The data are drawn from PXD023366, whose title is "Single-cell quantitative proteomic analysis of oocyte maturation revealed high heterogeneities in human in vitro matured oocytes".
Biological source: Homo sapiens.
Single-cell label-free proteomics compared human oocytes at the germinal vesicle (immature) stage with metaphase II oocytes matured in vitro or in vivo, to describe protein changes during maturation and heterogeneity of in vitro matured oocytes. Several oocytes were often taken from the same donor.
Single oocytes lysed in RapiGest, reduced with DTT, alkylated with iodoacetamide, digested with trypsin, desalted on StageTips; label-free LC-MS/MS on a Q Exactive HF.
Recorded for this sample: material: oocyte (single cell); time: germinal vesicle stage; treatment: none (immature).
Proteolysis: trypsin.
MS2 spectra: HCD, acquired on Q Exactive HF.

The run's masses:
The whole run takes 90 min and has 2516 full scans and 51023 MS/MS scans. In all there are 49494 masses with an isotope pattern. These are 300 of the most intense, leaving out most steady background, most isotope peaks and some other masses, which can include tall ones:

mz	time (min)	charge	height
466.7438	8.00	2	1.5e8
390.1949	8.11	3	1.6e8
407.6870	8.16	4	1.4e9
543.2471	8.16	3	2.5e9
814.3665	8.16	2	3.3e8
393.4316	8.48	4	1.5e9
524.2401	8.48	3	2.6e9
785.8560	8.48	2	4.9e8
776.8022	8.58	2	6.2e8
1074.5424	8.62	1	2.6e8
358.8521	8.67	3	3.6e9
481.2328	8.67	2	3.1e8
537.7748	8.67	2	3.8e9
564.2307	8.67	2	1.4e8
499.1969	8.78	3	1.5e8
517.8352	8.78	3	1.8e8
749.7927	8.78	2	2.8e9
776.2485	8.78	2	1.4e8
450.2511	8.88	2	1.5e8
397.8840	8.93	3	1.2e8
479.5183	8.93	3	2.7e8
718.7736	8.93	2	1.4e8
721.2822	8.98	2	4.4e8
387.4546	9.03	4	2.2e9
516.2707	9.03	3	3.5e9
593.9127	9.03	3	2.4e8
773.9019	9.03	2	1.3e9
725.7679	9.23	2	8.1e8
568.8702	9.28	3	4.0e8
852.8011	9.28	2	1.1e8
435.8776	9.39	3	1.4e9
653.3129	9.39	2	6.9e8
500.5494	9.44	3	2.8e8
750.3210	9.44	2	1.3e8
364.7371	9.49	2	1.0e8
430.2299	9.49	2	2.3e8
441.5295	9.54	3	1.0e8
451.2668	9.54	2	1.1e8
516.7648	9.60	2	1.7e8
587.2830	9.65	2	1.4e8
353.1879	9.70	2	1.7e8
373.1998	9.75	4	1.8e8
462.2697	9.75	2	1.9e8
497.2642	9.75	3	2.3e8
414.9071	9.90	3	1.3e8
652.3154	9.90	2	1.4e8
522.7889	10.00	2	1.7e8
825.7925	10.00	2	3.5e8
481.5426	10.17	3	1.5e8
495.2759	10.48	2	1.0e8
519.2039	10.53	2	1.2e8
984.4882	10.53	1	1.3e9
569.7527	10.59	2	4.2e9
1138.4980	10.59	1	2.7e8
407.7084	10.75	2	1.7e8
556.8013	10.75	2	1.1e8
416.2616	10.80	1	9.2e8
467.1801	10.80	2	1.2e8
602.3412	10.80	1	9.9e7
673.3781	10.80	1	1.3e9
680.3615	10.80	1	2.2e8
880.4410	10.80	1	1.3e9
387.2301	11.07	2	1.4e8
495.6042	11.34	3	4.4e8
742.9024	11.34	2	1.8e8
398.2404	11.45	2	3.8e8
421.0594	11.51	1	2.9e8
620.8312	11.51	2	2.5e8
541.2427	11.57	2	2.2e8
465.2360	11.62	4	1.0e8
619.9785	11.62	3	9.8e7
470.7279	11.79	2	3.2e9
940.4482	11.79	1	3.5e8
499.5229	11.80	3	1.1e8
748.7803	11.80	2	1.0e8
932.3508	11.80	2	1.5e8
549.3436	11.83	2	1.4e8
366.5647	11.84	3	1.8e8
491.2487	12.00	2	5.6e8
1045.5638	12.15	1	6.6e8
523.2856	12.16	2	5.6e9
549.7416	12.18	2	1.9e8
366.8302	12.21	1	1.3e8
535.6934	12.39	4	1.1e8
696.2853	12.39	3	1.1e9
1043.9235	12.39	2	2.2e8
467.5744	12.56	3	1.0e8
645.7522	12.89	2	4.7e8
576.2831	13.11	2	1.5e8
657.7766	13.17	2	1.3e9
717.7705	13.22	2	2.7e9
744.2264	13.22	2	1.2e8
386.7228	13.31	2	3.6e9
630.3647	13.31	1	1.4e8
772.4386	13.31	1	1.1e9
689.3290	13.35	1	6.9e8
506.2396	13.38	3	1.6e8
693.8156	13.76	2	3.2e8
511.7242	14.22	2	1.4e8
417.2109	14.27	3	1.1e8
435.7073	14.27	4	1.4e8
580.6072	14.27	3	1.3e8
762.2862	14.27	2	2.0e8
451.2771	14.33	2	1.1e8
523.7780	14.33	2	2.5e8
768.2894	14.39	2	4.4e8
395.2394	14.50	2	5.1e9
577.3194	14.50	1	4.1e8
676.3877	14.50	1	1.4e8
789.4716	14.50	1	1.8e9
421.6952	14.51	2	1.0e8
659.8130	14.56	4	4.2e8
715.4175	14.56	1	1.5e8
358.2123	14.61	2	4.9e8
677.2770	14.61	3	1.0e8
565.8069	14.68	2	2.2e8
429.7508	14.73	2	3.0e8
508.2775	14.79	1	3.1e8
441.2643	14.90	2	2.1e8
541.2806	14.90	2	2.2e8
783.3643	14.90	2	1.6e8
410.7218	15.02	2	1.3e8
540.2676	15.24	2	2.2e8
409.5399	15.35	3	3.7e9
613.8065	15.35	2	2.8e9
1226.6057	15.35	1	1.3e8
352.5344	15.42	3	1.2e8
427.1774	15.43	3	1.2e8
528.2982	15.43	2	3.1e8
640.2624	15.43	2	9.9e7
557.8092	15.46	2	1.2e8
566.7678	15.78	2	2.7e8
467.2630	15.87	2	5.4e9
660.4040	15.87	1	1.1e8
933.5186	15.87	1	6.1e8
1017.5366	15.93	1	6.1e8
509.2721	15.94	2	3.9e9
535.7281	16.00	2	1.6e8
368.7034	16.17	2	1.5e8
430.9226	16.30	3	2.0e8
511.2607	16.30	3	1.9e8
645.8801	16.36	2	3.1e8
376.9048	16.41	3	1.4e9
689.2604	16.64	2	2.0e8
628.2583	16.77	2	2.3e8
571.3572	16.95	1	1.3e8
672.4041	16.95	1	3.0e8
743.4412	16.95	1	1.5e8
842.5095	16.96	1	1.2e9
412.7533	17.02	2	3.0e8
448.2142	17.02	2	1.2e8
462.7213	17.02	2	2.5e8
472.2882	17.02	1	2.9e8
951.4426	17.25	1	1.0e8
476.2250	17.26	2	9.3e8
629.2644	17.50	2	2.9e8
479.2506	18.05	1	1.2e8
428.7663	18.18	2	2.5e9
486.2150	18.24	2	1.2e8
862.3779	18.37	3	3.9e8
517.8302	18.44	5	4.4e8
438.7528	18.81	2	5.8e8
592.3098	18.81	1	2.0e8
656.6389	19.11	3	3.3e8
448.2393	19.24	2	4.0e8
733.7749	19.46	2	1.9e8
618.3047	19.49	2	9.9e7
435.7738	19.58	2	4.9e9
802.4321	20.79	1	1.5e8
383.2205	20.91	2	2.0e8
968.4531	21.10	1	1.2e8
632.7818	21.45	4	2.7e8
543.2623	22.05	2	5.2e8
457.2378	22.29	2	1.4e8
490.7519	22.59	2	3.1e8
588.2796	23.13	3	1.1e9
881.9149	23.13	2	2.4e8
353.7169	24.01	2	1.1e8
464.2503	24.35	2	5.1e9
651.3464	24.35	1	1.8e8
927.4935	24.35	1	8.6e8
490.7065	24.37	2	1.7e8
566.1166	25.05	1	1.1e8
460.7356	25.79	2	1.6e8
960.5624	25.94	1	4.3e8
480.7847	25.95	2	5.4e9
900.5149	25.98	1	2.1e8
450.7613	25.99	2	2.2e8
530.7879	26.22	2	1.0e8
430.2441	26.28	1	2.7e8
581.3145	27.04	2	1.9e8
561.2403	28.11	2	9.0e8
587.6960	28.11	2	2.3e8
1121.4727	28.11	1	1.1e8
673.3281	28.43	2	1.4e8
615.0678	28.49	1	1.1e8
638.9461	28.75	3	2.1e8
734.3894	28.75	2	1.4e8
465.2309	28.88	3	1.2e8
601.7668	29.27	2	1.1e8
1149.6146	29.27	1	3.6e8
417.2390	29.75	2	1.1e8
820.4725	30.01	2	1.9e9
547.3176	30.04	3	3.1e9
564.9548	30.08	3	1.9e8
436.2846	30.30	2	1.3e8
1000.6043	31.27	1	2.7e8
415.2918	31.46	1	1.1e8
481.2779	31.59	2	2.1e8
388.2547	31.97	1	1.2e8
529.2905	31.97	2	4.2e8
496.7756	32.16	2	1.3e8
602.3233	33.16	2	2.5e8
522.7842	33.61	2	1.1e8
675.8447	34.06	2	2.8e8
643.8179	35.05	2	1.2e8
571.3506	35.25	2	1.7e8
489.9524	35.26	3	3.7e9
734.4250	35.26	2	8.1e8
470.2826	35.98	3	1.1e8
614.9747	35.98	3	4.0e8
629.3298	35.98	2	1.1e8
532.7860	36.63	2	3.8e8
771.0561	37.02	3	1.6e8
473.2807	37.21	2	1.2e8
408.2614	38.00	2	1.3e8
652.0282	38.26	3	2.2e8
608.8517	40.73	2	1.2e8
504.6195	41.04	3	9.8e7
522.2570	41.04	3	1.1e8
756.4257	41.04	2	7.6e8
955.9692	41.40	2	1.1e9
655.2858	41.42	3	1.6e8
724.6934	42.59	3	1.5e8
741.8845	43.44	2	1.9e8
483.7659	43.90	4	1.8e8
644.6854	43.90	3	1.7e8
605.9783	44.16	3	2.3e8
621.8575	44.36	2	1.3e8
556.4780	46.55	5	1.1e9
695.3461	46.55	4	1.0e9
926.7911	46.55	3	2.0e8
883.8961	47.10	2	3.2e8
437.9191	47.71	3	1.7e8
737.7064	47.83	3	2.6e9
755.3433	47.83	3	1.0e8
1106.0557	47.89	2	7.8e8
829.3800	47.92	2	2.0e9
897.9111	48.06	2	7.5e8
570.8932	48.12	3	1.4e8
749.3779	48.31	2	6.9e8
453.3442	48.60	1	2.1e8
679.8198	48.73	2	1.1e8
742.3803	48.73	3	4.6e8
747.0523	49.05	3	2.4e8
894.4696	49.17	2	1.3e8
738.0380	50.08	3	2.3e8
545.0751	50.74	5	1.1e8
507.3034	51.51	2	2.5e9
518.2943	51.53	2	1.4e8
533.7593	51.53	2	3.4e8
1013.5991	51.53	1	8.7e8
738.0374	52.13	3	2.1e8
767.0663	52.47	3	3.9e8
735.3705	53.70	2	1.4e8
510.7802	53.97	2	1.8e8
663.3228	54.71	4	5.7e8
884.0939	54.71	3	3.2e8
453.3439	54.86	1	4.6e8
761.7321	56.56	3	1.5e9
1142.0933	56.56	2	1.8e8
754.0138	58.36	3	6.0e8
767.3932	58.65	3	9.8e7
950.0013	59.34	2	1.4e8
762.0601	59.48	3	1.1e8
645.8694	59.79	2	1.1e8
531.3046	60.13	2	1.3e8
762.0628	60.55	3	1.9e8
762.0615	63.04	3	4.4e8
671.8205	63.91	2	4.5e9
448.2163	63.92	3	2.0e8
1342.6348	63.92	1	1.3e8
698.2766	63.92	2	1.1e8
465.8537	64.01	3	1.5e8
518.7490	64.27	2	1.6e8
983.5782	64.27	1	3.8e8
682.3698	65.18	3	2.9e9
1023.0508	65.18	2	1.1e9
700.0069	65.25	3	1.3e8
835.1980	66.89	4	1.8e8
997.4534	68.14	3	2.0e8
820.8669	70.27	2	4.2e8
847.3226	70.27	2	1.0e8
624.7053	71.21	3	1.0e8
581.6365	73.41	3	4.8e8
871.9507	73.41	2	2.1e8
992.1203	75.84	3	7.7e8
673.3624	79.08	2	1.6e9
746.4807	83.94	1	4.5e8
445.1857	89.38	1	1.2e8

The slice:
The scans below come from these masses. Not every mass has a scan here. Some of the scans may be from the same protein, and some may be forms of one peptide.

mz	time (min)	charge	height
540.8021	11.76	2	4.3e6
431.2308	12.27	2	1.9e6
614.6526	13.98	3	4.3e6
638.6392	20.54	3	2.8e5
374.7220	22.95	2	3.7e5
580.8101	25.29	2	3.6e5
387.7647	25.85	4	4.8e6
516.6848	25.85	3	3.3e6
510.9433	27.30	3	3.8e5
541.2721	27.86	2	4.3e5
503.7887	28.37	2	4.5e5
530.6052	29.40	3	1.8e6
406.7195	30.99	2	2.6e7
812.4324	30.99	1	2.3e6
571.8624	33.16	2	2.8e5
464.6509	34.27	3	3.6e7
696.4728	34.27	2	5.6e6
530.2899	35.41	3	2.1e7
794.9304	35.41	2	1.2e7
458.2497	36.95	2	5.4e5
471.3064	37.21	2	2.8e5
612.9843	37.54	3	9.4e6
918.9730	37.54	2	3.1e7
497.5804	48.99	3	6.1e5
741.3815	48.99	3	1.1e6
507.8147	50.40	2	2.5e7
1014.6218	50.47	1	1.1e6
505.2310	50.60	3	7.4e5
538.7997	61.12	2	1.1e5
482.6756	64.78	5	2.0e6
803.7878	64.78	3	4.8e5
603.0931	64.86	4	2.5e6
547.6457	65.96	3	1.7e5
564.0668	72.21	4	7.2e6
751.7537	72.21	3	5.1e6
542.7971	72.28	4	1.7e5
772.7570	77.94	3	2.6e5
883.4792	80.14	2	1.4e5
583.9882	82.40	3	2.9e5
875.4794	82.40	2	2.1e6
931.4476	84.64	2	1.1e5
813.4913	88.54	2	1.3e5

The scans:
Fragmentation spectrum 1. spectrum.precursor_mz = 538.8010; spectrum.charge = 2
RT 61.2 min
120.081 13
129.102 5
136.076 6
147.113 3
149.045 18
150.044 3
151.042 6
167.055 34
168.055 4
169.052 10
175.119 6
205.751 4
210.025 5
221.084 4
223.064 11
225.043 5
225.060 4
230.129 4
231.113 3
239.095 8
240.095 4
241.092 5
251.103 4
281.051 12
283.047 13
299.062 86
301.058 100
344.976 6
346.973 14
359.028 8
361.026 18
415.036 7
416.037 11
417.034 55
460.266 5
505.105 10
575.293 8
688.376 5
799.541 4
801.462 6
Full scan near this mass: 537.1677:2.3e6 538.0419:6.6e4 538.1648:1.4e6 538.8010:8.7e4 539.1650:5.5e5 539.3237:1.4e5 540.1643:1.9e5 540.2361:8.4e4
Explained peaks:
y1 +R 175.119
y3 +WV 460.266
y4 +D 575.293
y5 +I 688.376
y6 +L 801.462
immonium F 120.081
Candidates:
1) QFLIDWVR (90%)
Source protein: ATP-dependent RNA helicase DHX29 (DHX29, Q7Z478)

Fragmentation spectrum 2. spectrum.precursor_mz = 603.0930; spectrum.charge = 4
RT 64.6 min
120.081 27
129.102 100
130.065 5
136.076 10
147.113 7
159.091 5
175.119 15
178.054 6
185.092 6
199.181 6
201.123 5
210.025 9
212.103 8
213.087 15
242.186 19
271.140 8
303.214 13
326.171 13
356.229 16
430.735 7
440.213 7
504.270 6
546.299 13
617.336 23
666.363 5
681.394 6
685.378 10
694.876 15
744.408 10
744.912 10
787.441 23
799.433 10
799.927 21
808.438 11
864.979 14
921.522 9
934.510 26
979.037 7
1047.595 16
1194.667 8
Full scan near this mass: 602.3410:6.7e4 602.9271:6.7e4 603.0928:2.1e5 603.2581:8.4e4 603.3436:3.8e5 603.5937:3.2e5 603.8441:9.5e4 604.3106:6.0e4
Explained peaks:
y1 +R 175.119
y2 +K 303.214
y4 +NE 546.299
y5 +A 617.336
y7 +GL 787.441
y8 +F 934.510
y9 +L 1047.595
y10 +F 1194.667
y11^2 +H 666.363
y12^2 +G 694.876
y13^2 +V 744.408
y14^2 +Q 808.438
y15^2 +I 864.979
y16^2 +L 921.522
y17^2 +D 979.037
y18^3 +P 685.378
b2 +LK 242.186
b3 +N 356.229
b6 +PDL 681.394
y14-H2O^2 799.433
y14-NH3^2 799.927
internal PD-CO 185.092
internal NP 212.103
internal PD 213.087
internal PDL 326.171
internal NPDL 440.213
immonium F 120.081
y13^2 iso1 744.912
Candidates:
1) LKNPDLIQVGHFLFGLANEKR (99%)
Source protein: NACHT, LRR and PYD domains-containing protein 7 (NLRP7, Q8WX94)

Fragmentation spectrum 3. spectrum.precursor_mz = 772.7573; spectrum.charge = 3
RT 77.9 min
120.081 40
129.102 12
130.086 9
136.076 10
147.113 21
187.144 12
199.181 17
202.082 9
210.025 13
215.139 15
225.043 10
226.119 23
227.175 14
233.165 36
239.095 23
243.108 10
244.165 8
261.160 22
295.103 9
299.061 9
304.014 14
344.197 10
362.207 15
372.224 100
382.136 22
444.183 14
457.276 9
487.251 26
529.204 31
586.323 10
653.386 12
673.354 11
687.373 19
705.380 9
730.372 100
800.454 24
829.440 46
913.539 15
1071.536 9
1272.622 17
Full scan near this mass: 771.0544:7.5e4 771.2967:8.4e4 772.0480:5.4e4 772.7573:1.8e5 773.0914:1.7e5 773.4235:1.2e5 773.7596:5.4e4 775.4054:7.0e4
Explained peaks:
y1 +K 147.113
y3 +PQ 372.224
y4 +D 487.251
y5 +V 586.323
y6 +S 673.354
y7 +G 730.372
y8 +V 829.440
y10 +NQ 1071.536
y12 +SN 1272.622
b2 +IF 261.160
b3 +T 362.207
b6 +LET 705.380
y1-H2O 129.102
y1-NH3 130.086
b3-H2O 344.197
b4-H2O 457.276
b6-H2O 687.373
b7-H2O 800.454
b8-H2O 913.539
a2 233.165
internal TL-CO 187.144
internal IL-CO 199.181
internal SN 202.082
internal TL 215.139
internal PQ 226.119
internal IL 227.175
internal NQ 243.108
internal SNNQ 444.183
immonium F 120.081
Candidates:
1) IFTLETILISNNQVGSVDPQK (99%)
Source protein: Leucine-rich repeat-containing protein 40 (LRRC40, Q9H9A6)

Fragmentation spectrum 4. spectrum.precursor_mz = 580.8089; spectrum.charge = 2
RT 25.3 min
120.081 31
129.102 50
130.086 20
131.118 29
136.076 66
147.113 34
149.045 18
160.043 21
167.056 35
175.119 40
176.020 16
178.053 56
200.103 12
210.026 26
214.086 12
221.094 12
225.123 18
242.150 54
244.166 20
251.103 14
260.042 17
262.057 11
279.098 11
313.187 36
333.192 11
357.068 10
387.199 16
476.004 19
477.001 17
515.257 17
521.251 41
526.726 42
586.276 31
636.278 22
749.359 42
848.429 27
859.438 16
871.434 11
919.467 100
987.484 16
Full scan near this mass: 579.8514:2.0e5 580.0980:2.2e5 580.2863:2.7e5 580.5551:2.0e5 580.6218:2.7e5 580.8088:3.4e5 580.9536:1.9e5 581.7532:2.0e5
Explained peaks:
y1 +R 175.119
y5 521.251
y6 +D 636.278
y7 +I 749.359
y8 +V 848.429
y9 +A 919.467
b2 +IQ 242.150
b3 +A 313.187
y10-H2O^2 515.257
b2-NH3 225.123
Candidates:
1) IQAVIDSGVCR (99%)
Source protein: Importin subunit alpha-7 (KPNA6, O60684) (or a close relative)

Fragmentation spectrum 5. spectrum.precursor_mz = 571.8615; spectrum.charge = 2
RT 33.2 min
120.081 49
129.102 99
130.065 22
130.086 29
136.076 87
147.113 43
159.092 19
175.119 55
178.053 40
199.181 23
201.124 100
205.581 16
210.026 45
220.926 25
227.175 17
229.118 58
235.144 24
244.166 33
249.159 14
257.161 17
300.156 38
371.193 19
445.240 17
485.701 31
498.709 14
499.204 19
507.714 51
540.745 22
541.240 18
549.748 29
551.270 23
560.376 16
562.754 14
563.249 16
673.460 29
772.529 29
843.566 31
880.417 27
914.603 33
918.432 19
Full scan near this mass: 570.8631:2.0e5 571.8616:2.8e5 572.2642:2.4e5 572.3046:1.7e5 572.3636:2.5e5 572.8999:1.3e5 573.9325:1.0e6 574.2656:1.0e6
Explained peaks:
y1 +K 147.113
y5 560.376
y6 +L 673.460
y7 +V 772.529
y8 +A 843.566
y9 +A 914.603
b2 +DL 229.118
b3 +A 300.156
b4 +A 371.193
y1-H2O 129.102
y1-NH3 130.086
a2 201.124
Candidates:
1) DLAAVLVVSKK (99%)
Source protein: NACHT, LRR and PYD domains-containing protein 7 (NLRP7, Q8WX94)

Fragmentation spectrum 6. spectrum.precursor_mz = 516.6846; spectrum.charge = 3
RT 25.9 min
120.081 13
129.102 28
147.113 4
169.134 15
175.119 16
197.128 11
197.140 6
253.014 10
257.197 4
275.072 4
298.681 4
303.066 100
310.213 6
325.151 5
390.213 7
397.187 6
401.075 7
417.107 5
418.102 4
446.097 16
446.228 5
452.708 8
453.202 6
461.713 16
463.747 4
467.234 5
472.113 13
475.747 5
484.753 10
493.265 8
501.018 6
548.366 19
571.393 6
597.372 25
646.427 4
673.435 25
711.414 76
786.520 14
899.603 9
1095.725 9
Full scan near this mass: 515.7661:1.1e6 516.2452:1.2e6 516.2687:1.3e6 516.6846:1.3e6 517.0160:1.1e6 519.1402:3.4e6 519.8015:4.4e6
Explained peaks:
y1 +R 175.119
y6 673.435
y7 +L 786.520
y8 +L 899.603
y10 +PV 1095.725
y10^2 548.366
y12^2 +PV 646.427
b2 +KK 257.197
b2^2 129.102
internal PVL 310.213
Candidates:
1) KKPVPVLLGSLLKR (90%)
Source protein: NACHT, LRR and PYD domains-containing protein 7 (NLRP7, Q8WX94)

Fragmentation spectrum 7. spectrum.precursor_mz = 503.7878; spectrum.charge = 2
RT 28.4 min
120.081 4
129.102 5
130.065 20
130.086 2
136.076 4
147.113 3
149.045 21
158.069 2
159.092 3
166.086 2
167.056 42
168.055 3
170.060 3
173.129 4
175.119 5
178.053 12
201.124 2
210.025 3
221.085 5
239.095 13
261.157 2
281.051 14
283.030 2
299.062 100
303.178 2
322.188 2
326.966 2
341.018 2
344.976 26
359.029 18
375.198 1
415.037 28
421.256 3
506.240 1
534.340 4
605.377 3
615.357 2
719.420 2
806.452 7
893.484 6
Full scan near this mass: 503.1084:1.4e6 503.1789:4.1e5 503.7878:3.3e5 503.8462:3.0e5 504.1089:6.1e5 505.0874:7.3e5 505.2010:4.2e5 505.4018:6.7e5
Explained peaks:
y1 +R 175.119
y2 +F 322.188
y3 +V 421.256
y4 +L 534.340
y5 +A 605.377
y6 +N 719.420
y7 +S 806.452
y8 +S 893.484
b2 +LS 201.124
a2 173.129
immonium F 120.081
Candidates:
1) LSSNALVFR (90%)
Source protein: Ufm1-specific protease 2 (UFSP2, Q9NUQ7)

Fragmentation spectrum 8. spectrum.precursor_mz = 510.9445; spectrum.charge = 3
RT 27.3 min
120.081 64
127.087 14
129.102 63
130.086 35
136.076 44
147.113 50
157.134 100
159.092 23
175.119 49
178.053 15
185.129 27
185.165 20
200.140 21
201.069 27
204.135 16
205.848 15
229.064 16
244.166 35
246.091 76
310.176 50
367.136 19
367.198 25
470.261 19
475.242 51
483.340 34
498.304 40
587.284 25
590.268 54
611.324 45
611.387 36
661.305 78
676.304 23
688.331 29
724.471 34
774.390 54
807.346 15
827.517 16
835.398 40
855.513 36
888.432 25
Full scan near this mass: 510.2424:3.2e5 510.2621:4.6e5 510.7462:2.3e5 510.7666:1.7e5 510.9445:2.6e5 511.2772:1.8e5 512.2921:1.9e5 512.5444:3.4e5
Explained peaks:
y1 +K 147.113
y2 +Y 310.176
y5 +HND 676.304
y6 +M 807.346
b4 498.304
b5 +L 611.387
b6 +L 724.471
b7 +M 855.513
b10^2 +HND 611.324
y1-H2O 129.102
y1-NH3 130.086
b2-NH3^2 127.087
a7 827.517
internal HND 367.136
immonium Y 136.076
Candidates:
1) RLVELLMHNDYK (99%)
Source protein: Importin subunit alpha-7 (KPNA6, O60684) (or a close relative)

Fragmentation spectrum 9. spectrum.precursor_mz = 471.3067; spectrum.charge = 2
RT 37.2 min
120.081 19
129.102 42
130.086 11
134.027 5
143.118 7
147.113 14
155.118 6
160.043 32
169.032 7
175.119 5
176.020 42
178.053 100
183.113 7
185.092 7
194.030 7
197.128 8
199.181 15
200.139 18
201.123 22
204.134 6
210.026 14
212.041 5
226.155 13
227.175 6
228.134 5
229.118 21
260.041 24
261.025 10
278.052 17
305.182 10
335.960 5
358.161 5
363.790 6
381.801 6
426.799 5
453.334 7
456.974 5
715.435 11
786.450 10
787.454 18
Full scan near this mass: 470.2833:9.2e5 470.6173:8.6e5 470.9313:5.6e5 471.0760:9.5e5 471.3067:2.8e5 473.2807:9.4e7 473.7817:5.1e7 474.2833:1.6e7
Explained peaks:
y1 +K 147.113
y6 715.435
b2 +LL 227.175
y1-H2O 129.102
y1-NH3 130.086
a2 199.181
Candidates:
1) LLVELVQK (55%)
2) IDLAVLLGK (5%)
3) IIDLVLQK (5%)
Source protein: DnaJ homolog subfamily C member 1 (DNAJC1, Q96KC8), if the peptide is right

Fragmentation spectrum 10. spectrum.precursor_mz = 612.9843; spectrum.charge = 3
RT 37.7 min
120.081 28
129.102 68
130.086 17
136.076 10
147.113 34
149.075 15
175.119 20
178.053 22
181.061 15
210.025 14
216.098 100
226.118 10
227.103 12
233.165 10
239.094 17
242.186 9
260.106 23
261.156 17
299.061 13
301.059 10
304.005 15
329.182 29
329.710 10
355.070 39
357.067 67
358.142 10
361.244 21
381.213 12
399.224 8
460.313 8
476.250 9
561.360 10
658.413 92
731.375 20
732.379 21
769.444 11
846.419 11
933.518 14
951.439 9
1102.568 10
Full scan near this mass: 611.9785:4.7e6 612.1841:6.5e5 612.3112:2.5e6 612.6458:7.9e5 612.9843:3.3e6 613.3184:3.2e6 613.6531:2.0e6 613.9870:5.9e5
Explained peaks:
y1 +K 147.113
y3 +TI 361.244
y4 +V 460.313
y5 +T 561.360
y6 +P 658.413
y6^2 329.710
y10 1102.568
b2 +SQ 216.098
b3 +I 329.182
b4 +F 476.250
y1-H2O 129.102
y1-NH3 130.086
y2-H2O 242.186
y7-NH3 769.444
internal QP 226.118
internal PTVT 399.224
immonium F 120.081
Candidates:
1) SQIFSTASDNQPTVTIK (99%)
Source protein: Endoplasmic reticulum chaperone BiP (HSPA5, P11021)

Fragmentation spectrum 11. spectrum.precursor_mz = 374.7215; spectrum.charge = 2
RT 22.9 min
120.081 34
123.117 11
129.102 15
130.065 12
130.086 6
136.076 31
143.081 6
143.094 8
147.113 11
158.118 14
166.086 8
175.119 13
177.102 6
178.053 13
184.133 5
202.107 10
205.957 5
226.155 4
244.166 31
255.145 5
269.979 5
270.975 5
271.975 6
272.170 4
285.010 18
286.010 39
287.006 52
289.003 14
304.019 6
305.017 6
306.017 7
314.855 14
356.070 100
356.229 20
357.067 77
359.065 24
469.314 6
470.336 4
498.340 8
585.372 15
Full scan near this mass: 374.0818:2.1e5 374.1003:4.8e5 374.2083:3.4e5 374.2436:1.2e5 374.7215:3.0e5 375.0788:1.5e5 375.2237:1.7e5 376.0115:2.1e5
Explained peaks:
y1 +F 166.086
b4 356.229
b5 +I 469.314
b5-H2O^2 226.155
immonium F 120.081
Candidates:
1) KGVAINF (60%)
Source protein: Eukaryotic initiation factor 4A-II (EIF4A2, Q14240) (or a close relative), if the peptide is right

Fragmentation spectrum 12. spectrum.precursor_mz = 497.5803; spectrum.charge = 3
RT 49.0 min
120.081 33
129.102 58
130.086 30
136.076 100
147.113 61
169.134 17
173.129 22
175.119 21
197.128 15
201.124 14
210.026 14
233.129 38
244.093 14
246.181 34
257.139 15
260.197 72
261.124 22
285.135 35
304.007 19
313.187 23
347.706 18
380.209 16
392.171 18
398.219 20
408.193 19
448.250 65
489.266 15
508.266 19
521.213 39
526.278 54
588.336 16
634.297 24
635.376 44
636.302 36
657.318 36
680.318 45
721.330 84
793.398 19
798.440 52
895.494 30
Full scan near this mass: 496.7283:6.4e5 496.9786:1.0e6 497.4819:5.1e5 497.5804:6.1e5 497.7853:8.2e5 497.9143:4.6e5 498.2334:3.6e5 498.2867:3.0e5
Explained peaks:
y1 +R 175.119
y3 +NC 392.171
y4 +E 521.213
y5 +L 634.297
y6 +S 721.330
b2 +HF 285.135
b3 +L 398.219
b4 +Q 526.278
b5 +M 657.318
b3-H2O 380.209
b4-H2O 508.266
a2 257.139
immonium F 120.081
Candidates:
1) HFLQMLSLENCR (99%)
Source protein: NACHT, LRR and PYD domains-containing protein 7 (NLRP7, Q8WX94)

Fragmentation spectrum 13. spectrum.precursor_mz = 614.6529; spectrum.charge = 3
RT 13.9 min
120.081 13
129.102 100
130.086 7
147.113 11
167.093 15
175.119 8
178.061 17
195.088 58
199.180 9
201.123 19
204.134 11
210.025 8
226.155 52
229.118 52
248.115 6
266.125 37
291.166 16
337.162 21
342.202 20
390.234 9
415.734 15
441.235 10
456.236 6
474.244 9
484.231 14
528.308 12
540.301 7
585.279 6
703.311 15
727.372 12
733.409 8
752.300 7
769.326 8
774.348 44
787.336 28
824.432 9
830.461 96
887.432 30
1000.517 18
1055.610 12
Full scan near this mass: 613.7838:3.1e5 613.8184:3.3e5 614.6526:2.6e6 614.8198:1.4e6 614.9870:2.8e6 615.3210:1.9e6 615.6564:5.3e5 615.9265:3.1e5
Explained peaks:
y1 +K 147.113
y2 +G 204.134
y3 +S 291.166
y4 +V 390.234
y7 +TIE 733.409
y8 +P 830.461
y8^2 415.734
y10 +PK 1055.610
y10^2 528.308
y16^2 824.432
b2 +GH 195.088
b3 +A 266.125
b4 +A 337.162
b5 +F 484.231
b6 +T 585.279
b8 +SD 787.336
y1-H2O 129.102
y1-NH3 130.086
b3-H2O 248.115
b8-H2O 769.326
a2 167.093
a5 456.236
internal EV-CO 201.123
internal PK 226.155
internal EV 229.118
internal IEV 342.202
internal PTIE 441.235
internal PTIEV 540.301
immonium F 120.081
Candidates:
1) GHAAFTSDPKPTIEVSGK (99%)
Source protein: Glutathione reductase, mitochondrial (GSR, P00390)

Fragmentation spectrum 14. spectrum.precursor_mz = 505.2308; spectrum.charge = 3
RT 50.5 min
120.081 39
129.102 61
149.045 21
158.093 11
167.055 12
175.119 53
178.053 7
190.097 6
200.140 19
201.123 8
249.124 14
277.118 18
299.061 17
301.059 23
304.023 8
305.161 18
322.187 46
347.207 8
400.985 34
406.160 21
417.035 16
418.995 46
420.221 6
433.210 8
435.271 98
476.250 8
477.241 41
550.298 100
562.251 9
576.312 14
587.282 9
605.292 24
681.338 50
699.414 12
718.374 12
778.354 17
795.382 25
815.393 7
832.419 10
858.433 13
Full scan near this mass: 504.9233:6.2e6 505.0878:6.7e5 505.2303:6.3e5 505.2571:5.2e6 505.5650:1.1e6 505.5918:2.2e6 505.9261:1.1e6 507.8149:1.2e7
Explained peaks:
y1 +R 175.119
y4 +GST 420.221
y5 +G 477.241
y6 +V 576.312
y1-NH3 158.093
Candidates:
1) SDIDEIVLVGGSTR and an iron(III) ion in place of three protons (+52.911 Da), position not fixed by the fragments (40%)
Source protein: Endoplasmic reticulum chaperone BiP (HSPA5, P11021), if the peptide is right

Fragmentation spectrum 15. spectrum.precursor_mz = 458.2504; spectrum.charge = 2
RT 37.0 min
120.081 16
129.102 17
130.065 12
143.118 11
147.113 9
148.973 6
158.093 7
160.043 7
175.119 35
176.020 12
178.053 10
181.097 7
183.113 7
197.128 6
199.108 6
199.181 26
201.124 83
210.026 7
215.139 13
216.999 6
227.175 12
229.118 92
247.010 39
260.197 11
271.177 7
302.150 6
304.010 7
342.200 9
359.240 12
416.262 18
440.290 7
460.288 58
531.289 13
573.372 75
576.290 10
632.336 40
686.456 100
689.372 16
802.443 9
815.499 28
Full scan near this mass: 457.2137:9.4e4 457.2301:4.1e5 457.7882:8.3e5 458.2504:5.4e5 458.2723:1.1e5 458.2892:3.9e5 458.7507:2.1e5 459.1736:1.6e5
Explained peaks:
y1 +R 175.119
y3 +LQ 416.262
y4 +D 531.289
y5 +T 632.336
y7 +GL 802.443
y1-NH3 158.093
Candidates:
1) [Acetyl]-AGLTDLQR (90%)
Source protein: Dynactin subunit 3 (DCTN3, O75935)
Further peaks fit a co-eluting peptide: VEILTALR (2+, m/z 457.79): b2 229.118, b3 342.200, y3 359.240, y4 460.288, y5 573.372, y6 686.456, y7 815.499

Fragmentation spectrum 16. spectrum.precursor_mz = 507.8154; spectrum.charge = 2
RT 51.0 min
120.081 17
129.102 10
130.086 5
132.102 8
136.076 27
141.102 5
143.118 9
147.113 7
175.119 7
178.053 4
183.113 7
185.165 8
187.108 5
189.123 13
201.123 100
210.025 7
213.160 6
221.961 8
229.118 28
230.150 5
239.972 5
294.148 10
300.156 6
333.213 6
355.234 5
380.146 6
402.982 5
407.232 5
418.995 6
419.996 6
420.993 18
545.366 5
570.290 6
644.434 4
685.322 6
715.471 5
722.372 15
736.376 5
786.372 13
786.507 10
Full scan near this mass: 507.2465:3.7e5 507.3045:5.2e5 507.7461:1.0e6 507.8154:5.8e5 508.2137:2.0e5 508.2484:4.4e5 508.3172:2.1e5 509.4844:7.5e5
Against scan 5, this peptide measures about 128.09 Da lighter. Recurring here: scan 5's b2, b3 and y1. Shifted by that mass: that scan's y6 to 545.366 (y5 here), y7 to 644.434 (y6 here), y8 to 715.471 (y7 here), y9 to 786.507 (y8 here).
Explained peaks:
y1 +K 147.113
y3 +VS 333.213
y5 +LV 545.366
y6 +V 644.434
y7 +A 715.471
y8 +A 786.507
b2 +DL 229.118
b3 +A 300.156
y1-H2O 129.102
y1-NH3 130.086
a2 201.123
internal VL-CO 185.165
internal VS 187.108
internal VL 213.160
internal LAAV 355.234
Candidates:
1) DLAAVLVVSK (99%)
Source protein: NACHT, LRR and PYD domains-containing protein 7 (NLRP7, Q8WX94)

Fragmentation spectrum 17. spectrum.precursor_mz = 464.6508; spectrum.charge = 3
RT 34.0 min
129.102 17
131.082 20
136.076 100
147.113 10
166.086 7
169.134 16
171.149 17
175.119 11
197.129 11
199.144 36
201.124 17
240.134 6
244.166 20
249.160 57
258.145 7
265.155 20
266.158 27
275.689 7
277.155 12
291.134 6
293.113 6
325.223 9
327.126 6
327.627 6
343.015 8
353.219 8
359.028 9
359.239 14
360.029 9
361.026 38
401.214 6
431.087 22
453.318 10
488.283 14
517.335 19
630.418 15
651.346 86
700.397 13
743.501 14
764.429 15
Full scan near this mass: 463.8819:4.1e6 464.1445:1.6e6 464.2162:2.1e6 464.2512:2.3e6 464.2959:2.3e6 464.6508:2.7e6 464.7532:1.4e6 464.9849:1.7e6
Against scan 6, this peptide measures about 156.10 Da lighter. Shared peaks include scan 6's b2^2. Moved by the same mass: that scan's y6 to 517.335 (y5 here), y7 to 630.418 (y6 here), y8 to 743.501 (y7 here).
Explained peaks:
y1 +K 147.113
y5 517.335
y6 +L 630.418
y7 +L 743.501
b2^2 +KK 129.102
b4 +PV 453.318
b5^2 +P 275.689
b6^2 +V 325.223
Candidates:
1) KKPVPVLLGSLLK (90%)
Source protein: NACHT, LRR and PYD domains-containing protein 7 (NLRP7, Q8WX94)
Further peaks fit a co-eluting peptide: YLYEIAR (2+, m/z 464.25): y1 175.119, b2 277.155, y3 359.239, y4 488.283, y5 651.346, y6 764.429

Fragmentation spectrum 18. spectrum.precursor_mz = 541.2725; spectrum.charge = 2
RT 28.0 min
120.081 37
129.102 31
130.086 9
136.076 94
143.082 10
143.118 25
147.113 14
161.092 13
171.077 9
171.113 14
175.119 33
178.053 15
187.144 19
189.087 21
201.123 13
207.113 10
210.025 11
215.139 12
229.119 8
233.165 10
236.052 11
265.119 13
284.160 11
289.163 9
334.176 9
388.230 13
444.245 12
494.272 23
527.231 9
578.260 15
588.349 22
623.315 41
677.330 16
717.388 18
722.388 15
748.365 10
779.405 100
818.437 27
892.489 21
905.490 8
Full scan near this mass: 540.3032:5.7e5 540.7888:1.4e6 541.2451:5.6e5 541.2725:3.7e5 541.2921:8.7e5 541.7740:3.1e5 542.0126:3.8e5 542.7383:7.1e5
Explained peaks:
y1 +K 147.113
y6 578.260
y7 +V 677.330
y8 +A 748.365
b2 +GI 171.113
b3 +Y 334.176
y1-H2O 129.102
y1-NH3 130.086
a2 143.118
immonium Y 136.076
Candidates:
1) GIYAVGDVCGK (90%)
Source protein: Glutathione reductase, mitochondrial (GSR, P00390)

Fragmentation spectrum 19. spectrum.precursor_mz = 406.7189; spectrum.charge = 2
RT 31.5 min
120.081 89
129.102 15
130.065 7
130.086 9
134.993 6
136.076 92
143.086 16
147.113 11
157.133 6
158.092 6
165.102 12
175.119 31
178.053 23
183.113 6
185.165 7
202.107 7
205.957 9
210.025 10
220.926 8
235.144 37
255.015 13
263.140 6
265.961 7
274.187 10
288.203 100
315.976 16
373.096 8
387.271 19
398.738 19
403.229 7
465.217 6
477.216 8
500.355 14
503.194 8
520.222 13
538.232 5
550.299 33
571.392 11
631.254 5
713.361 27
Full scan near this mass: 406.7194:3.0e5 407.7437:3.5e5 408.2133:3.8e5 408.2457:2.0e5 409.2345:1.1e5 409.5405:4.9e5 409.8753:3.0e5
Explained peaks:
y1 +R 175.119
y2 +V 274.187
y3 +L 387.271
y1-NH3 158.092
Candidates:
1) [Gln->pyro-Glu]-QNEALVR (90%)
Source protein: Ankyrin repeat domain-containing protein 22 (ANKRD22, Q5VYY1)

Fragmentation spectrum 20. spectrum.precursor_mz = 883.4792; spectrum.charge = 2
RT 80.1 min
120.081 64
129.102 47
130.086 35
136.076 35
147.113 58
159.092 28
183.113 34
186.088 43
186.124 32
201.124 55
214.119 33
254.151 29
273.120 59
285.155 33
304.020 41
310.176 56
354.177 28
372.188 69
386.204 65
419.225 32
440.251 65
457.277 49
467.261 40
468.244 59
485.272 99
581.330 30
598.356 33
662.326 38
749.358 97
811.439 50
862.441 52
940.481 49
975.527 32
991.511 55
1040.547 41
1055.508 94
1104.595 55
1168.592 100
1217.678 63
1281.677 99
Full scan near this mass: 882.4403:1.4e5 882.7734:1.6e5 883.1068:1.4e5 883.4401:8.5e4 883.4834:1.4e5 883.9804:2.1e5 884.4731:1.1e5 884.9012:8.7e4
Explained peaks:
y1 +K 147.113
y2 +Y 310.176
y7 811.439
y8 +E 940.481
y9 +D 1055.508
y10 +L 1168.592
y11 +L 1281.677
b2 +LS 201.124
b4 +AN 386.204
b5 +V 485.272
b6 +L 598.356
y1-H2O 129.102
y1-NH3 130.086
y9-CH4SO 991.511
y10-CH4SO 1104.595
y11-CH4SO 1217.678
b2-H2O 183.113
b3-H2O 254.151
b5-H2O 467.261
b5-NH3 468.244
b6-NH3 581.330
a5 457.277
internal AN 186.088
internal NV-CO 186.124
internal NV 214.119
internal SAN 273.120
internal ANV 285.155
internal SANV 372.188
immonium Y 136.076
Candidates:
1) LSANVLLDEGAM[Oxidation]LLYK (99%)
Source protein: NACHT, LRR and PYD domains-containing protein 7 (NLRP7, Q8WX94)

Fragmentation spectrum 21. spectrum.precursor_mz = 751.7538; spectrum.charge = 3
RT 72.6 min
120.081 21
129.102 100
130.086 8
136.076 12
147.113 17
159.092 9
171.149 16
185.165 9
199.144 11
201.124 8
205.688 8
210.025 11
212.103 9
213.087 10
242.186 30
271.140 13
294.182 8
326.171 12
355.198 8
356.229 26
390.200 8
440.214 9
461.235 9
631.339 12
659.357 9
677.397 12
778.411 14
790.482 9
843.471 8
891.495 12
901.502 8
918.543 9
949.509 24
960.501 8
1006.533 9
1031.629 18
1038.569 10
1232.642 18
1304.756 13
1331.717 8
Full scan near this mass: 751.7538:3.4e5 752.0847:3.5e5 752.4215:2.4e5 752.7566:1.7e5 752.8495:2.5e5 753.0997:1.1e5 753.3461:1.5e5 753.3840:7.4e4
Against scan 2, this peptide measures about 156.10 Da lighter. The peaks in common include scan 2's b2 and b3. Shifted by that mass: that scan's y2 to 147.113 (y1 here), y4 to 390.200 (y3 here), y5 to 461.235 (y4 here), y7 to 631.339 (y6 here), y8 to 778.411 (y7 here).
Explained peaks:
y1 +K 147.113
y3 +NE 390.200
y4 +A 461.235
y6 +GL 631.339
y7 +F 778.411
y8 +L 891.495
y9 +F 1038.569
y11 +GH 1232.642
y12 +V 1331.717
y15^2 +LIQ 843.471
y17^2 +PD 949.509
y18^2 +N 1006.533
b2 +LK 242.186
b3 +N 356.229
y1-H2O 129.102
y1-NH3 130.086
internal NP 212.103
internal PD 213.087
internal PDL 326.171
internal NPDL 440.214
immonium F 120.081
Candidates:
1) LKNPDLIQVGHFLFGLANEK (99%)
Source protein: NACHT, LRR and PYD domains-containing protein 7 (NLRP7, Q8WX94)

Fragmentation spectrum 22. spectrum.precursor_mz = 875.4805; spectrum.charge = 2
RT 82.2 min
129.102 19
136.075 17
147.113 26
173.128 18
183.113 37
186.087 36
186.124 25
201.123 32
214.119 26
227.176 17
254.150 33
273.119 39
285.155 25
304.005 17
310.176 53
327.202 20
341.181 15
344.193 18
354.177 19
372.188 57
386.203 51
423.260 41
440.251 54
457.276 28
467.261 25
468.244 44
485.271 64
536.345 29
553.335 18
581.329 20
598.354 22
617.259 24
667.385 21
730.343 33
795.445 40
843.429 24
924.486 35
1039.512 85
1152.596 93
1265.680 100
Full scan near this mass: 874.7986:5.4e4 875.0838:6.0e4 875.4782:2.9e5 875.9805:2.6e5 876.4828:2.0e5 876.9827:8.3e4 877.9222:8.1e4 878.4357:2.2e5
Compared with scan 20, this peptide measures about 16.00 Da lighter. Shared peaks include that scan's b2, b4, b5, b6, y1 and y2. Shifted by that mass: scan 20's y7 to 795.445, y8 to 924.486, y9 to 1039.512, y10 to 1152.596, y11 to 1265.680.
Explained peaks:
y1 +K 147.113
y2 +Y 310.176
y3 +L 423.260
y4 +L 536.345
y5 +M 667.385
y7 +GA 795.445
y8 +E 924.486
y9 +D 1039.512
y10 +L 1152.596
y11 +L 1265.680
b2 +LS 201.123
b4 +AN 386.203
b5 +V 485.271
b6 +L 598.354
y1-H2O 129.102
b2-H2O 183.113
b3-H2O 254.150
b5-H2O 467.261
b5-NH3 468.244
b6-NH3 581.329
a2 173.128
a5 457.276
internal AN 186.087
internal NV-CO 186.124
internal NV 214.119
internal LL 227.176
internal SAN 273.119
internal ANV 285.155
internal NVL 327.202
internal SANV 372.188
immonium Y 136.075
Candidates:
1) LSANVLLDEGAMLLYK (99%)
Source protein: NACHT, LRR and PYD domains-containing protein 7 (NLRP7, Q8WX94)

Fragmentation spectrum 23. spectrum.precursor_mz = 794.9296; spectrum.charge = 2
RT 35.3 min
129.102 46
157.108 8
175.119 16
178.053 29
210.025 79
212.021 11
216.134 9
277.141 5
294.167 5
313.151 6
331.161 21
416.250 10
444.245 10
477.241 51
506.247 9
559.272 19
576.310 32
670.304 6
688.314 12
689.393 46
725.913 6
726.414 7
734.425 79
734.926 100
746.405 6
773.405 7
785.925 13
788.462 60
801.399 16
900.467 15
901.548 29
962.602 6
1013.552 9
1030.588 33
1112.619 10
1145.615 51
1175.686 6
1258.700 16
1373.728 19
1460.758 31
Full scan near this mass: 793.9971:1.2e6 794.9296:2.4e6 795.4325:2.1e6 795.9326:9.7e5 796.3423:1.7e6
Explained peaks:
y1 +R 175.119
y5 477.241
y6 +V 576.310
y7 +L 689.393
y8 +V 788.462
y9 +I 901.548
y10 +E 1030.588
y11 +D 1145.615
y12 +I 1258.700
y13 +D 1373.728
y14 +S 1460.758
b2 +KS 216.134
b3 +D 331.161
b4 +I 444.245
b5 +D 559.272
b6 +E 688.314
b7 +I 801.399
b8 +V 900.467
b9 +L 1013.552
b10 +V 1112.619
y1-H2O 157.108
b3-H2O 313.151
b6-H2O 670.304
a4 416.250
a7 773.405
prec-H2O^2 785.925
Candidates:
1) KSDIDEIVLVGGSTR (99%)
Source protein: Endoplasmic reticulum chaperone BiP (HSPA5, P11021)

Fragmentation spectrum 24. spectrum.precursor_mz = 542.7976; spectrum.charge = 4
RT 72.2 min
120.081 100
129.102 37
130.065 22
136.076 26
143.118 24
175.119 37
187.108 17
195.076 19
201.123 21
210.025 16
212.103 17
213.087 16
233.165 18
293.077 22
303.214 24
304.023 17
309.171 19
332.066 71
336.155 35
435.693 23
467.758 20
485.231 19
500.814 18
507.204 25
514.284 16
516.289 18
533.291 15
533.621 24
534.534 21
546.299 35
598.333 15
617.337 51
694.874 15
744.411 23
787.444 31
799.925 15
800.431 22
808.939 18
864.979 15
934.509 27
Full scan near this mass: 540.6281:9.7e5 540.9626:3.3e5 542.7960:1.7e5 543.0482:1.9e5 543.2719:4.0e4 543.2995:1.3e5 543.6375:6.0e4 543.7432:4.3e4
Compared with scan 2, the neutral mass is about 241.18 Da lighter. Shared peaks include that scan's y2, y4, y5, y7, y8, y12^2, y13^2 and y15^2.
Explained peaks:
y1 +R 175.119
y2 +K 303.214
y4 +NE 546.299
y5 +A 617.337
y5^2 309.171
y7 +GL 787.444
y8 +F 934.509
y8^2 467.758
y12^2 694.874
y13^2 +V 744.411
y15^2 +IQ 864.979
y18^4 +PDL 514.284
b2 +NP 212.103
y14-NH3^2 799.925
b2-NH3 195.076
internal PD 213.087
immonium F 120.081
y14-NH3^2 iso1 800.431
Candidates:
1) NPDLIQVGHFLFGLANEKR (99%)
Source protein: NACHT, LRR and PYD domains-containing protein 7 (NLRP7, Q8WX94)

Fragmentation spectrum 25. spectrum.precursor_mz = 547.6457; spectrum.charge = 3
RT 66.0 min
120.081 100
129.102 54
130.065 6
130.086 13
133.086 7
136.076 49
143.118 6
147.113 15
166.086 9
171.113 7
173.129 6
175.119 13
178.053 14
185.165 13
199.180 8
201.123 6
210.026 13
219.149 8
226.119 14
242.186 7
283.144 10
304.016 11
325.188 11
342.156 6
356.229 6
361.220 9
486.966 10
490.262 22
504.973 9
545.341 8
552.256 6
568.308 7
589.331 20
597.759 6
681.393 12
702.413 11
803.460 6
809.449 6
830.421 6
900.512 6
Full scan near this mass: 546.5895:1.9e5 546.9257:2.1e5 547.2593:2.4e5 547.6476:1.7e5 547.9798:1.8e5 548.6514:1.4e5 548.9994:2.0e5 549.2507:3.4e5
Relative to scan 21, the neutral mass is about 612.32 Da lighter. Recurring here: that scan's b2 and b3. Moved by the same mass: scan 21's y7 to 166.086 (y1 here).
Explained peaks:
y1 +F 166.086
b2 +LK 242.186
b3 +N 356.229
b5 +PD 568.308
b6 +L 681.393
y7-NH3 830.421
internal GHF 342.156
immonium F 120.081
Candidates:
1) LKNPDLIQVGHFLF (80%)
Source protein: NACHT, LRR and PYD domains-containing protein 7 (NLRP7, Q8WX94), if the peptide is right

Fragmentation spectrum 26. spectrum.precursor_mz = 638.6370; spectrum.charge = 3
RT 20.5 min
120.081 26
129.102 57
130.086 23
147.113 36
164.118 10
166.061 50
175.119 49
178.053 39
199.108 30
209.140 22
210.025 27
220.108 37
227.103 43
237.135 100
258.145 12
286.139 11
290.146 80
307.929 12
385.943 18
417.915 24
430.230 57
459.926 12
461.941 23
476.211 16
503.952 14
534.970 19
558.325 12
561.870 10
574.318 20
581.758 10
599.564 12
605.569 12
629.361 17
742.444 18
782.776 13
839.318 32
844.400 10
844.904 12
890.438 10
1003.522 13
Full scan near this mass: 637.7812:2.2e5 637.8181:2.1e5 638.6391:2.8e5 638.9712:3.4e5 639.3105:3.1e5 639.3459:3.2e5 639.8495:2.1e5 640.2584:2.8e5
Explained peaks:
y1 +K 147.113
y4 +PGE 430.230
y5 +K 558.325
y6 +A 629.361
y7 +L 742.444
y16^2 844.400
b2 +PE 227.103
y1-H2O 129.102
y1-NH3 130.086
y2-H2O 258.145
a2 199.108
internal LGD 286.139
y16^2 iso1 844.904
Candidates:
1) PELGDAEEDSELAKPGEK (90%)
Source protein: NACHT, LRR and PYD domains-containing protein 7 (NLRP7, Q8WX94)

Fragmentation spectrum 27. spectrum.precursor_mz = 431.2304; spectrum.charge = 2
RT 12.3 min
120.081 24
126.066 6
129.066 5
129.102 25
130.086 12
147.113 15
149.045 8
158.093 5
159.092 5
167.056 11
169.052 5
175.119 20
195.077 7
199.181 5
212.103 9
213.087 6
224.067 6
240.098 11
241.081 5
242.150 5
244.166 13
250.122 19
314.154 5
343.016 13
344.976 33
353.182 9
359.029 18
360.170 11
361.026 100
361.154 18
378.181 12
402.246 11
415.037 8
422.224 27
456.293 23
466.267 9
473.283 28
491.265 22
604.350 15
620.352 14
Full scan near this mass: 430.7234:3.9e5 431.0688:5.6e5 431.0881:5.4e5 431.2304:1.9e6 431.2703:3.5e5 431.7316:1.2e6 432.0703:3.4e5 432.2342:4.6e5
Explained peaks:
y1 +K 147.113
y2 +C 250.122
y3 +Q 378.181
y4 +L 491.265
y5 +L 604.350
y1-H2O 129.102
y1-NH3 130.086
y3-H2O 360.170
y3-NH3 361.154
b2-H2O 240.098
b2-NH3 241.081
b3-H2O 353.182
b4-H2O 466.267
prec-H2O^2 422.224
Candidates:
1) QELLQCK (99%)
Source protein: NACHT, LRR and PYD domains-containing protein 7 (NLRP7, Q8WX94)

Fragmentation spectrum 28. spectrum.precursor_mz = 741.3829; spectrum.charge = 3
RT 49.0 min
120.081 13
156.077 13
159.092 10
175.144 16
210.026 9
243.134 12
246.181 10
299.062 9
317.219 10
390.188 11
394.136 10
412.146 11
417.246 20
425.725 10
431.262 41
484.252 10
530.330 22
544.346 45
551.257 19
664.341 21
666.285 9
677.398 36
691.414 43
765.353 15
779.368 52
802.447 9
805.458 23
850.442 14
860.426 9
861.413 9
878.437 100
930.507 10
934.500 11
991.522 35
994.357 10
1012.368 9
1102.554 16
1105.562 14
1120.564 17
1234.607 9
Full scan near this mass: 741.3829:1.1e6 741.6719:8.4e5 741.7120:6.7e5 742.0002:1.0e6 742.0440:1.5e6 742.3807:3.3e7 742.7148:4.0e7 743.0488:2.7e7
Explained peaks: none made
Candidates: no reliable match

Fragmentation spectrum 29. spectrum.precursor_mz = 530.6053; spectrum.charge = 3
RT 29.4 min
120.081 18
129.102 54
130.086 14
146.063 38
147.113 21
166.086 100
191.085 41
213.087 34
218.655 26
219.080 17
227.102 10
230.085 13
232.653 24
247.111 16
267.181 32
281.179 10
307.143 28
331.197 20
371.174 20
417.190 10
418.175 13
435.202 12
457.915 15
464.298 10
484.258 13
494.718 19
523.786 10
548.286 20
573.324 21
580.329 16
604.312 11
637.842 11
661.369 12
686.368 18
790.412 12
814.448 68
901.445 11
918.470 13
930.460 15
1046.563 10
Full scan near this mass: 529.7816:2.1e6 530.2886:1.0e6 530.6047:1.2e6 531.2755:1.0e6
Explained peaks:
y1 +K 147.113
y2 +C[Carbamidomethyl] 307.143
y3 +Q 435.202
y4 +L 548.286
y5 +L 661.369
y6 +E 790.412
y7 +Q 918.470
y8 +K 1046.563
y8^2 523.786
y9^2 +I 580.329
y10^2 +D 637.842
y11^2 +P 686.368
y11^3 457.915
b2 +MS 219.080
y1-H2O 129.102
y1-NH3 130.086
y3-H2O 417.190
y3-NH3 418.175
y7-NH3 901.445
a2 191.085
Candidates:
1) MSPDIKQELLQC[Carbamidomethyl]K (99%)
Source protein: NACHT, LRR and PYD domains-containing protein 7 (NLRP7, Q8WX94)

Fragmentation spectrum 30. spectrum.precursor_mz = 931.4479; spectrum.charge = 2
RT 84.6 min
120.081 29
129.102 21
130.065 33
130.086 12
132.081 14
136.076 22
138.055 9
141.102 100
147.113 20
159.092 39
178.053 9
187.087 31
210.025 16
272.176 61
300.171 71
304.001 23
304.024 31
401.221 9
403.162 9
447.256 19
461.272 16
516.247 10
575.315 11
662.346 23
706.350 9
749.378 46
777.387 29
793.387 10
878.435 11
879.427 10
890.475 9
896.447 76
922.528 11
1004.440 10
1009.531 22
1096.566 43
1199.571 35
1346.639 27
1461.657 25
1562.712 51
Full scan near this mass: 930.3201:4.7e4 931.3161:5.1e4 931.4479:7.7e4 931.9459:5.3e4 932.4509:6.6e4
Explained peaks:
y1 +K 147.113
y4 +SNL 461.272
y5 +N 575.315
y6 +S 662.346
y7 +S 749.378
y8 +F 896.447
y9 +L 1009.531
y10 +S 1096.566
y11 +C 1199.571
y12 +F 1346.639
y13 +D 1461.657
y14 +T 1562.712
b2 +LW 300.171
b3 +T 401.221
b4 +D 516.247
y1-H2O 129.102
y1-NH3 130.086
y8-H2O 878.435
y8-NH3 879.427
a2 272.176
internal WTD 403.162
immonium F 120.081
immonium W 159.092
Candidates:
1) LWTDFCSLFSSNSNLK (99%)
Source protein: NACHT, LRR and PYD domains-containing protein 7 (NLRP7, Q8WX94)

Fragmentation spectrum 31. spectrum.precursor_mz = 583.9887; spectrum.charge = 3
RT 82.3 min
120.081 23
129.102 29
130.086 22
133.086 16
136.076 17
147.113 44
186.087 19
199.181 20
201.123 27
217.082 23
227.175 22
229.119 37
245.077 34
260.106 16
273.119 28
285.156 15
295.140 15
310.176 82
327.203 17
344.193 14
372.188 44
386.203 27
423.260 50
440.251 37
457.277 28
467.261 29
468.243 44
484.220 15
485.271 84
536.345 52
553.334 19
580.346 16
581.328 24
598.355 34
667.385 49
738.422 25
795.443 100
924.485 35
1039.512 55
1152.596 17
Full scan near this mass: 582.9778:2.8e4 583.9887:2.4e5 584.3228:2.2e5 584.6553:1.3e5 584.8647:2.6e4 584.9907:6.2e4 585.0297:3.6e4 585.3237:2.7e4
The same neutral mass as scan 22, at another charge and at about the same time. The peaks in common include that scan's y2, y3, y4, y5, y7, y8, y9 and y10.
Explained peaks:
y1 +K 147.113
y2 +Y 310.176
y3 +L 423.260
y4 +L 536.345
y5 +M 667.385
y6 +A 738.422
y7 +G 795.443
y8 +E 924.485
y9 +D 1039.512
y10 +L 1152.596
b2 +LS 201.123
b4 +AN 386.203
b5 +V 485.271
b6 +L 598.355
y1-H2O 129.102
y1-NH3 130.086
b5-H2O 467.261
b5-NH3 468.243
b6-H2O 580.346
b6-NH3 581.328
a5 457.277
internal AN 186.087
internal LL-CO 199.181
internal DE-CO 217.082
internal LL 227.175
internal LD 229.119
internal DE 245.077
internal GAM 260.106
internal SAN 273.119
internal ANV 285.156
internal NVL 327.203
internal SANV 372.188
immonium Y 136.076
Candidates:
1) LSANVLLDEGAMLLYK (99%)
Source protein: NACHT, LRR and PYD domains-containing protein 7 (NLRP7, Q8WX94)

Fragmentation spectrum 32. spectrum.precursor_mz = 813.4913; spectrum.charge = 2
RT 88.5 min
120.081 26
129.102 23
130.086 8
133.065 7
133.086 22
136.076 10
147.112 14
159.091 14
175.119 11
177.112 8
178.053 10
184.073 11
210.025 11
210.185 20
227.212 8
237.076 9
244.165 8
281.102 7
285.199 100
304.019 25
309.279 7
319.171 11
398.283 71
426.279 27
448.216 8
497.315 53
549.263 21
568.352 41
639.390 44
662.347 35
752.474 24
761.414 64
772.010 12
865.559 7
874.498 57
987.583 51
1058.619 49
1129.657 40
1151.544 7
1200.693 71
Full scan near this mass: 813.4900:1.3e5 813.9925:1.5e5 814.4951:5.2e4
Explained peaks:
y1 +R 175.119
y5 662.347
y6 +V 761.414
y7 +L 874.498
y8 +I 987.583
y9 +A 1058.619
b5 568.352
b6 +A 639.390
b7 +I 752.474
b8 +L 865.559
internal LQRV 497.315
Candidates:
1) ALQRVAILVPHRN[Ammonia-loss]R (35%)
Source protein: Beta-1,4-galactosyltransferase 4 (B4GALT4, O60513), if the peptide is right

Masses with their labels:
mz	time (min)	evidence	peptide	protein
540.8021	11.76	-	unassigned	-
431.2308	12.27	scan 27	QELLQCK	NLRP7
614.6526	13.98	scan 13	GHAAFTSDPKPTIEVSGK	GSR
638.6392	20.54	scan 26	PELGDAEEDSELAKPGEK	NLRP7
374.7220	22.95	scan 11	KGVAINF (uncertain)	EIF4A2 (or a close relative), if the peptide is right
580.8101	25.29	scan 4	IQAVIDSGVCR	KPNA6 (or a close relative)
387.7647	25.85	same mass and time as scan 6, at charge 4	KKPVPVLLGSLLKR	NLRP7
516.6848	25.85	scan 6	KKPVPVLLGSLLKR	NLRP7
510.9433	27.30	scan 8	RLVELLMHNDYK	KPNA6 (or a close relative)
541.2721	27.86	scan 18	GIYAVGDVCGK	GSR
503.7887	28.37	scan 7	LSSNALVFR	UFSP2
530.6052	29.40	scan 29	MSPDIKQELLQC[Carbamidomethyl]K	NLRP7
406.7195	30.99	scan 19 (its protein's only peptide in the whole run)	[Gln->pyro-Glu]-QNEALVR	ANKRD22 (rests on one peptide)
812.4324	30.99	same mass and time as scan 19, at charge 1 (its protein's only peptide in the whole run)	[Gln->pyro-Glu]-QNEALVR	ANKRD22 (rests on one peptide)
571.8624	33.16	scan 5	DLAAVLVVSKK	NLRP7
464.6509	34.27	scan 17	KKPVPVLLGSLLK	NLRP7
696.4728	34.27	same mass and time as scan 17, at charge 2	KKPVPVLLGSLLK	NLRP7
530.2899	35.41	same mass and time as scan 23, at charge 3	KSDIDEIVLVGGSTR	HSPA5
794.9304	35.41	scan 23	KSDIDEIVLVGGSTR	HSPA5
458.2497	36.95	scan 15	[Acetyl]-AGLTDLQR	DCTN3
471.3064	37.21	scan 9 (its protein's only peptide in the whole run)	LLVELVQK (uncertain)	DNAJC1, if the peptide is right (rests on one peptide)
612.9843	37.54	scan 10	SQIFSTASDNQPTVTIK	HSPA5
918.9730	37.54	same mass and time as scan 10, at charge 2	SQIFSTASDNQPTVTIK	HSPA5
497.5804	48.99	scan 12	HFLQMLSLENCR	NLRP7
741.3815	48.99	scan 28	unassigned	-
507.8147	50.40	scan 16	DLAAVLVVSK	NLRP7
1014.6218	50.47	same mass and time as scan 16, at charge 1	DLAAVLVVSK	NLRP7
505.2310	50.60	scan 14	SDIDEIVLVGGSTR plus an iron(III) ion in place of three protons (+52.911 Da), site not determined (only a guess)	HSPA5, if the peptide is right
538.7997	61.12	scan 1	QFLIDWVR	DHX29
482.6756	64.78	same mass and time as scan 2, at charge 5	LKNPDLIQVGHFLFGLANEKR	NLRP7
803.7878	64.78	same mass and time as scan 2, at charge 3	LKNPDLIQVGHFLFGLANEKR	NLRP7
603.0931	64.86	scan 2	LKNPDLIQVGHFLFGLANEKR	NLRP7
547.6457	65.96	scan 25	LKNPDLIQVGHFLF (uncertain)	NLRP7, if the peptide is right
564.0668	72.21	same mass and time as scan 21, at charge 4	LKNPDLIQVGHFLFGLANEK	NLRP7
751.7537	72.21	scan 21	LKNPDLIQVGHFLFGLANEK	NLRP7
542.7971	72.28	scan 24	NPDLIQVGHFLFGLANEKR	NLRP7
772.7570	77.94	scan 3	IFTLETILISNNQVGSVDPQK	LRRC40
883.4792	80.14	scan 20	LSANVLLDEGAM[Oxidation]LLYK	NLRP7
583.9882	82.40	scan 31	LSANVLLDEGAMLLYK	NLRP7
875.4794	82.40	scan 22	LSANVLLDEGAMLLYK	NLRP7
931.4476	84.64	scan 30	LWTDFCSLFSSNSNLK	NLRP7
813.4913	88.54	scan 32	ALQRVAILVPHRN[Ammonia-loss]R (only a guess)	B4GALT4, if the peptide is right

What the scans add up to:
- Scans 2, 5, 6, 12, 16, 17, 20, 21, 22, 24, 26, 27, 29, 30 and 31: 13 peptides of NACHT, LRR and PYD domains-containing protein 7 (NLRP7, Q8WX94). These scans cover residues 103-120, 276-289, 510-530, 542-554, 663-678, 796-811, 818-829 and 837-847 of its 980 residues. Scan 25 may belong here too.
- Scans 4 and 8: 2 peptides of Importin subunit alpha-7 (KPNA6, O60684). These scans cover residues 287-309 of its 536 residues. Each could also come from a close relative.
- Scans 10 and 23: 2 peptides of Endoplasmic reticulum chaperone BiP (HSPA5, P11021). These scans cover residues 353-367 and 448-464 of its 654 residues. Scan 14 may belong here too.
- Scans 13 and 18: 2 peptides of Glutathione reductase, mitochondrial (GSR, P00390). These scans cover residues 172-189 and 369-379 of its 522 residues.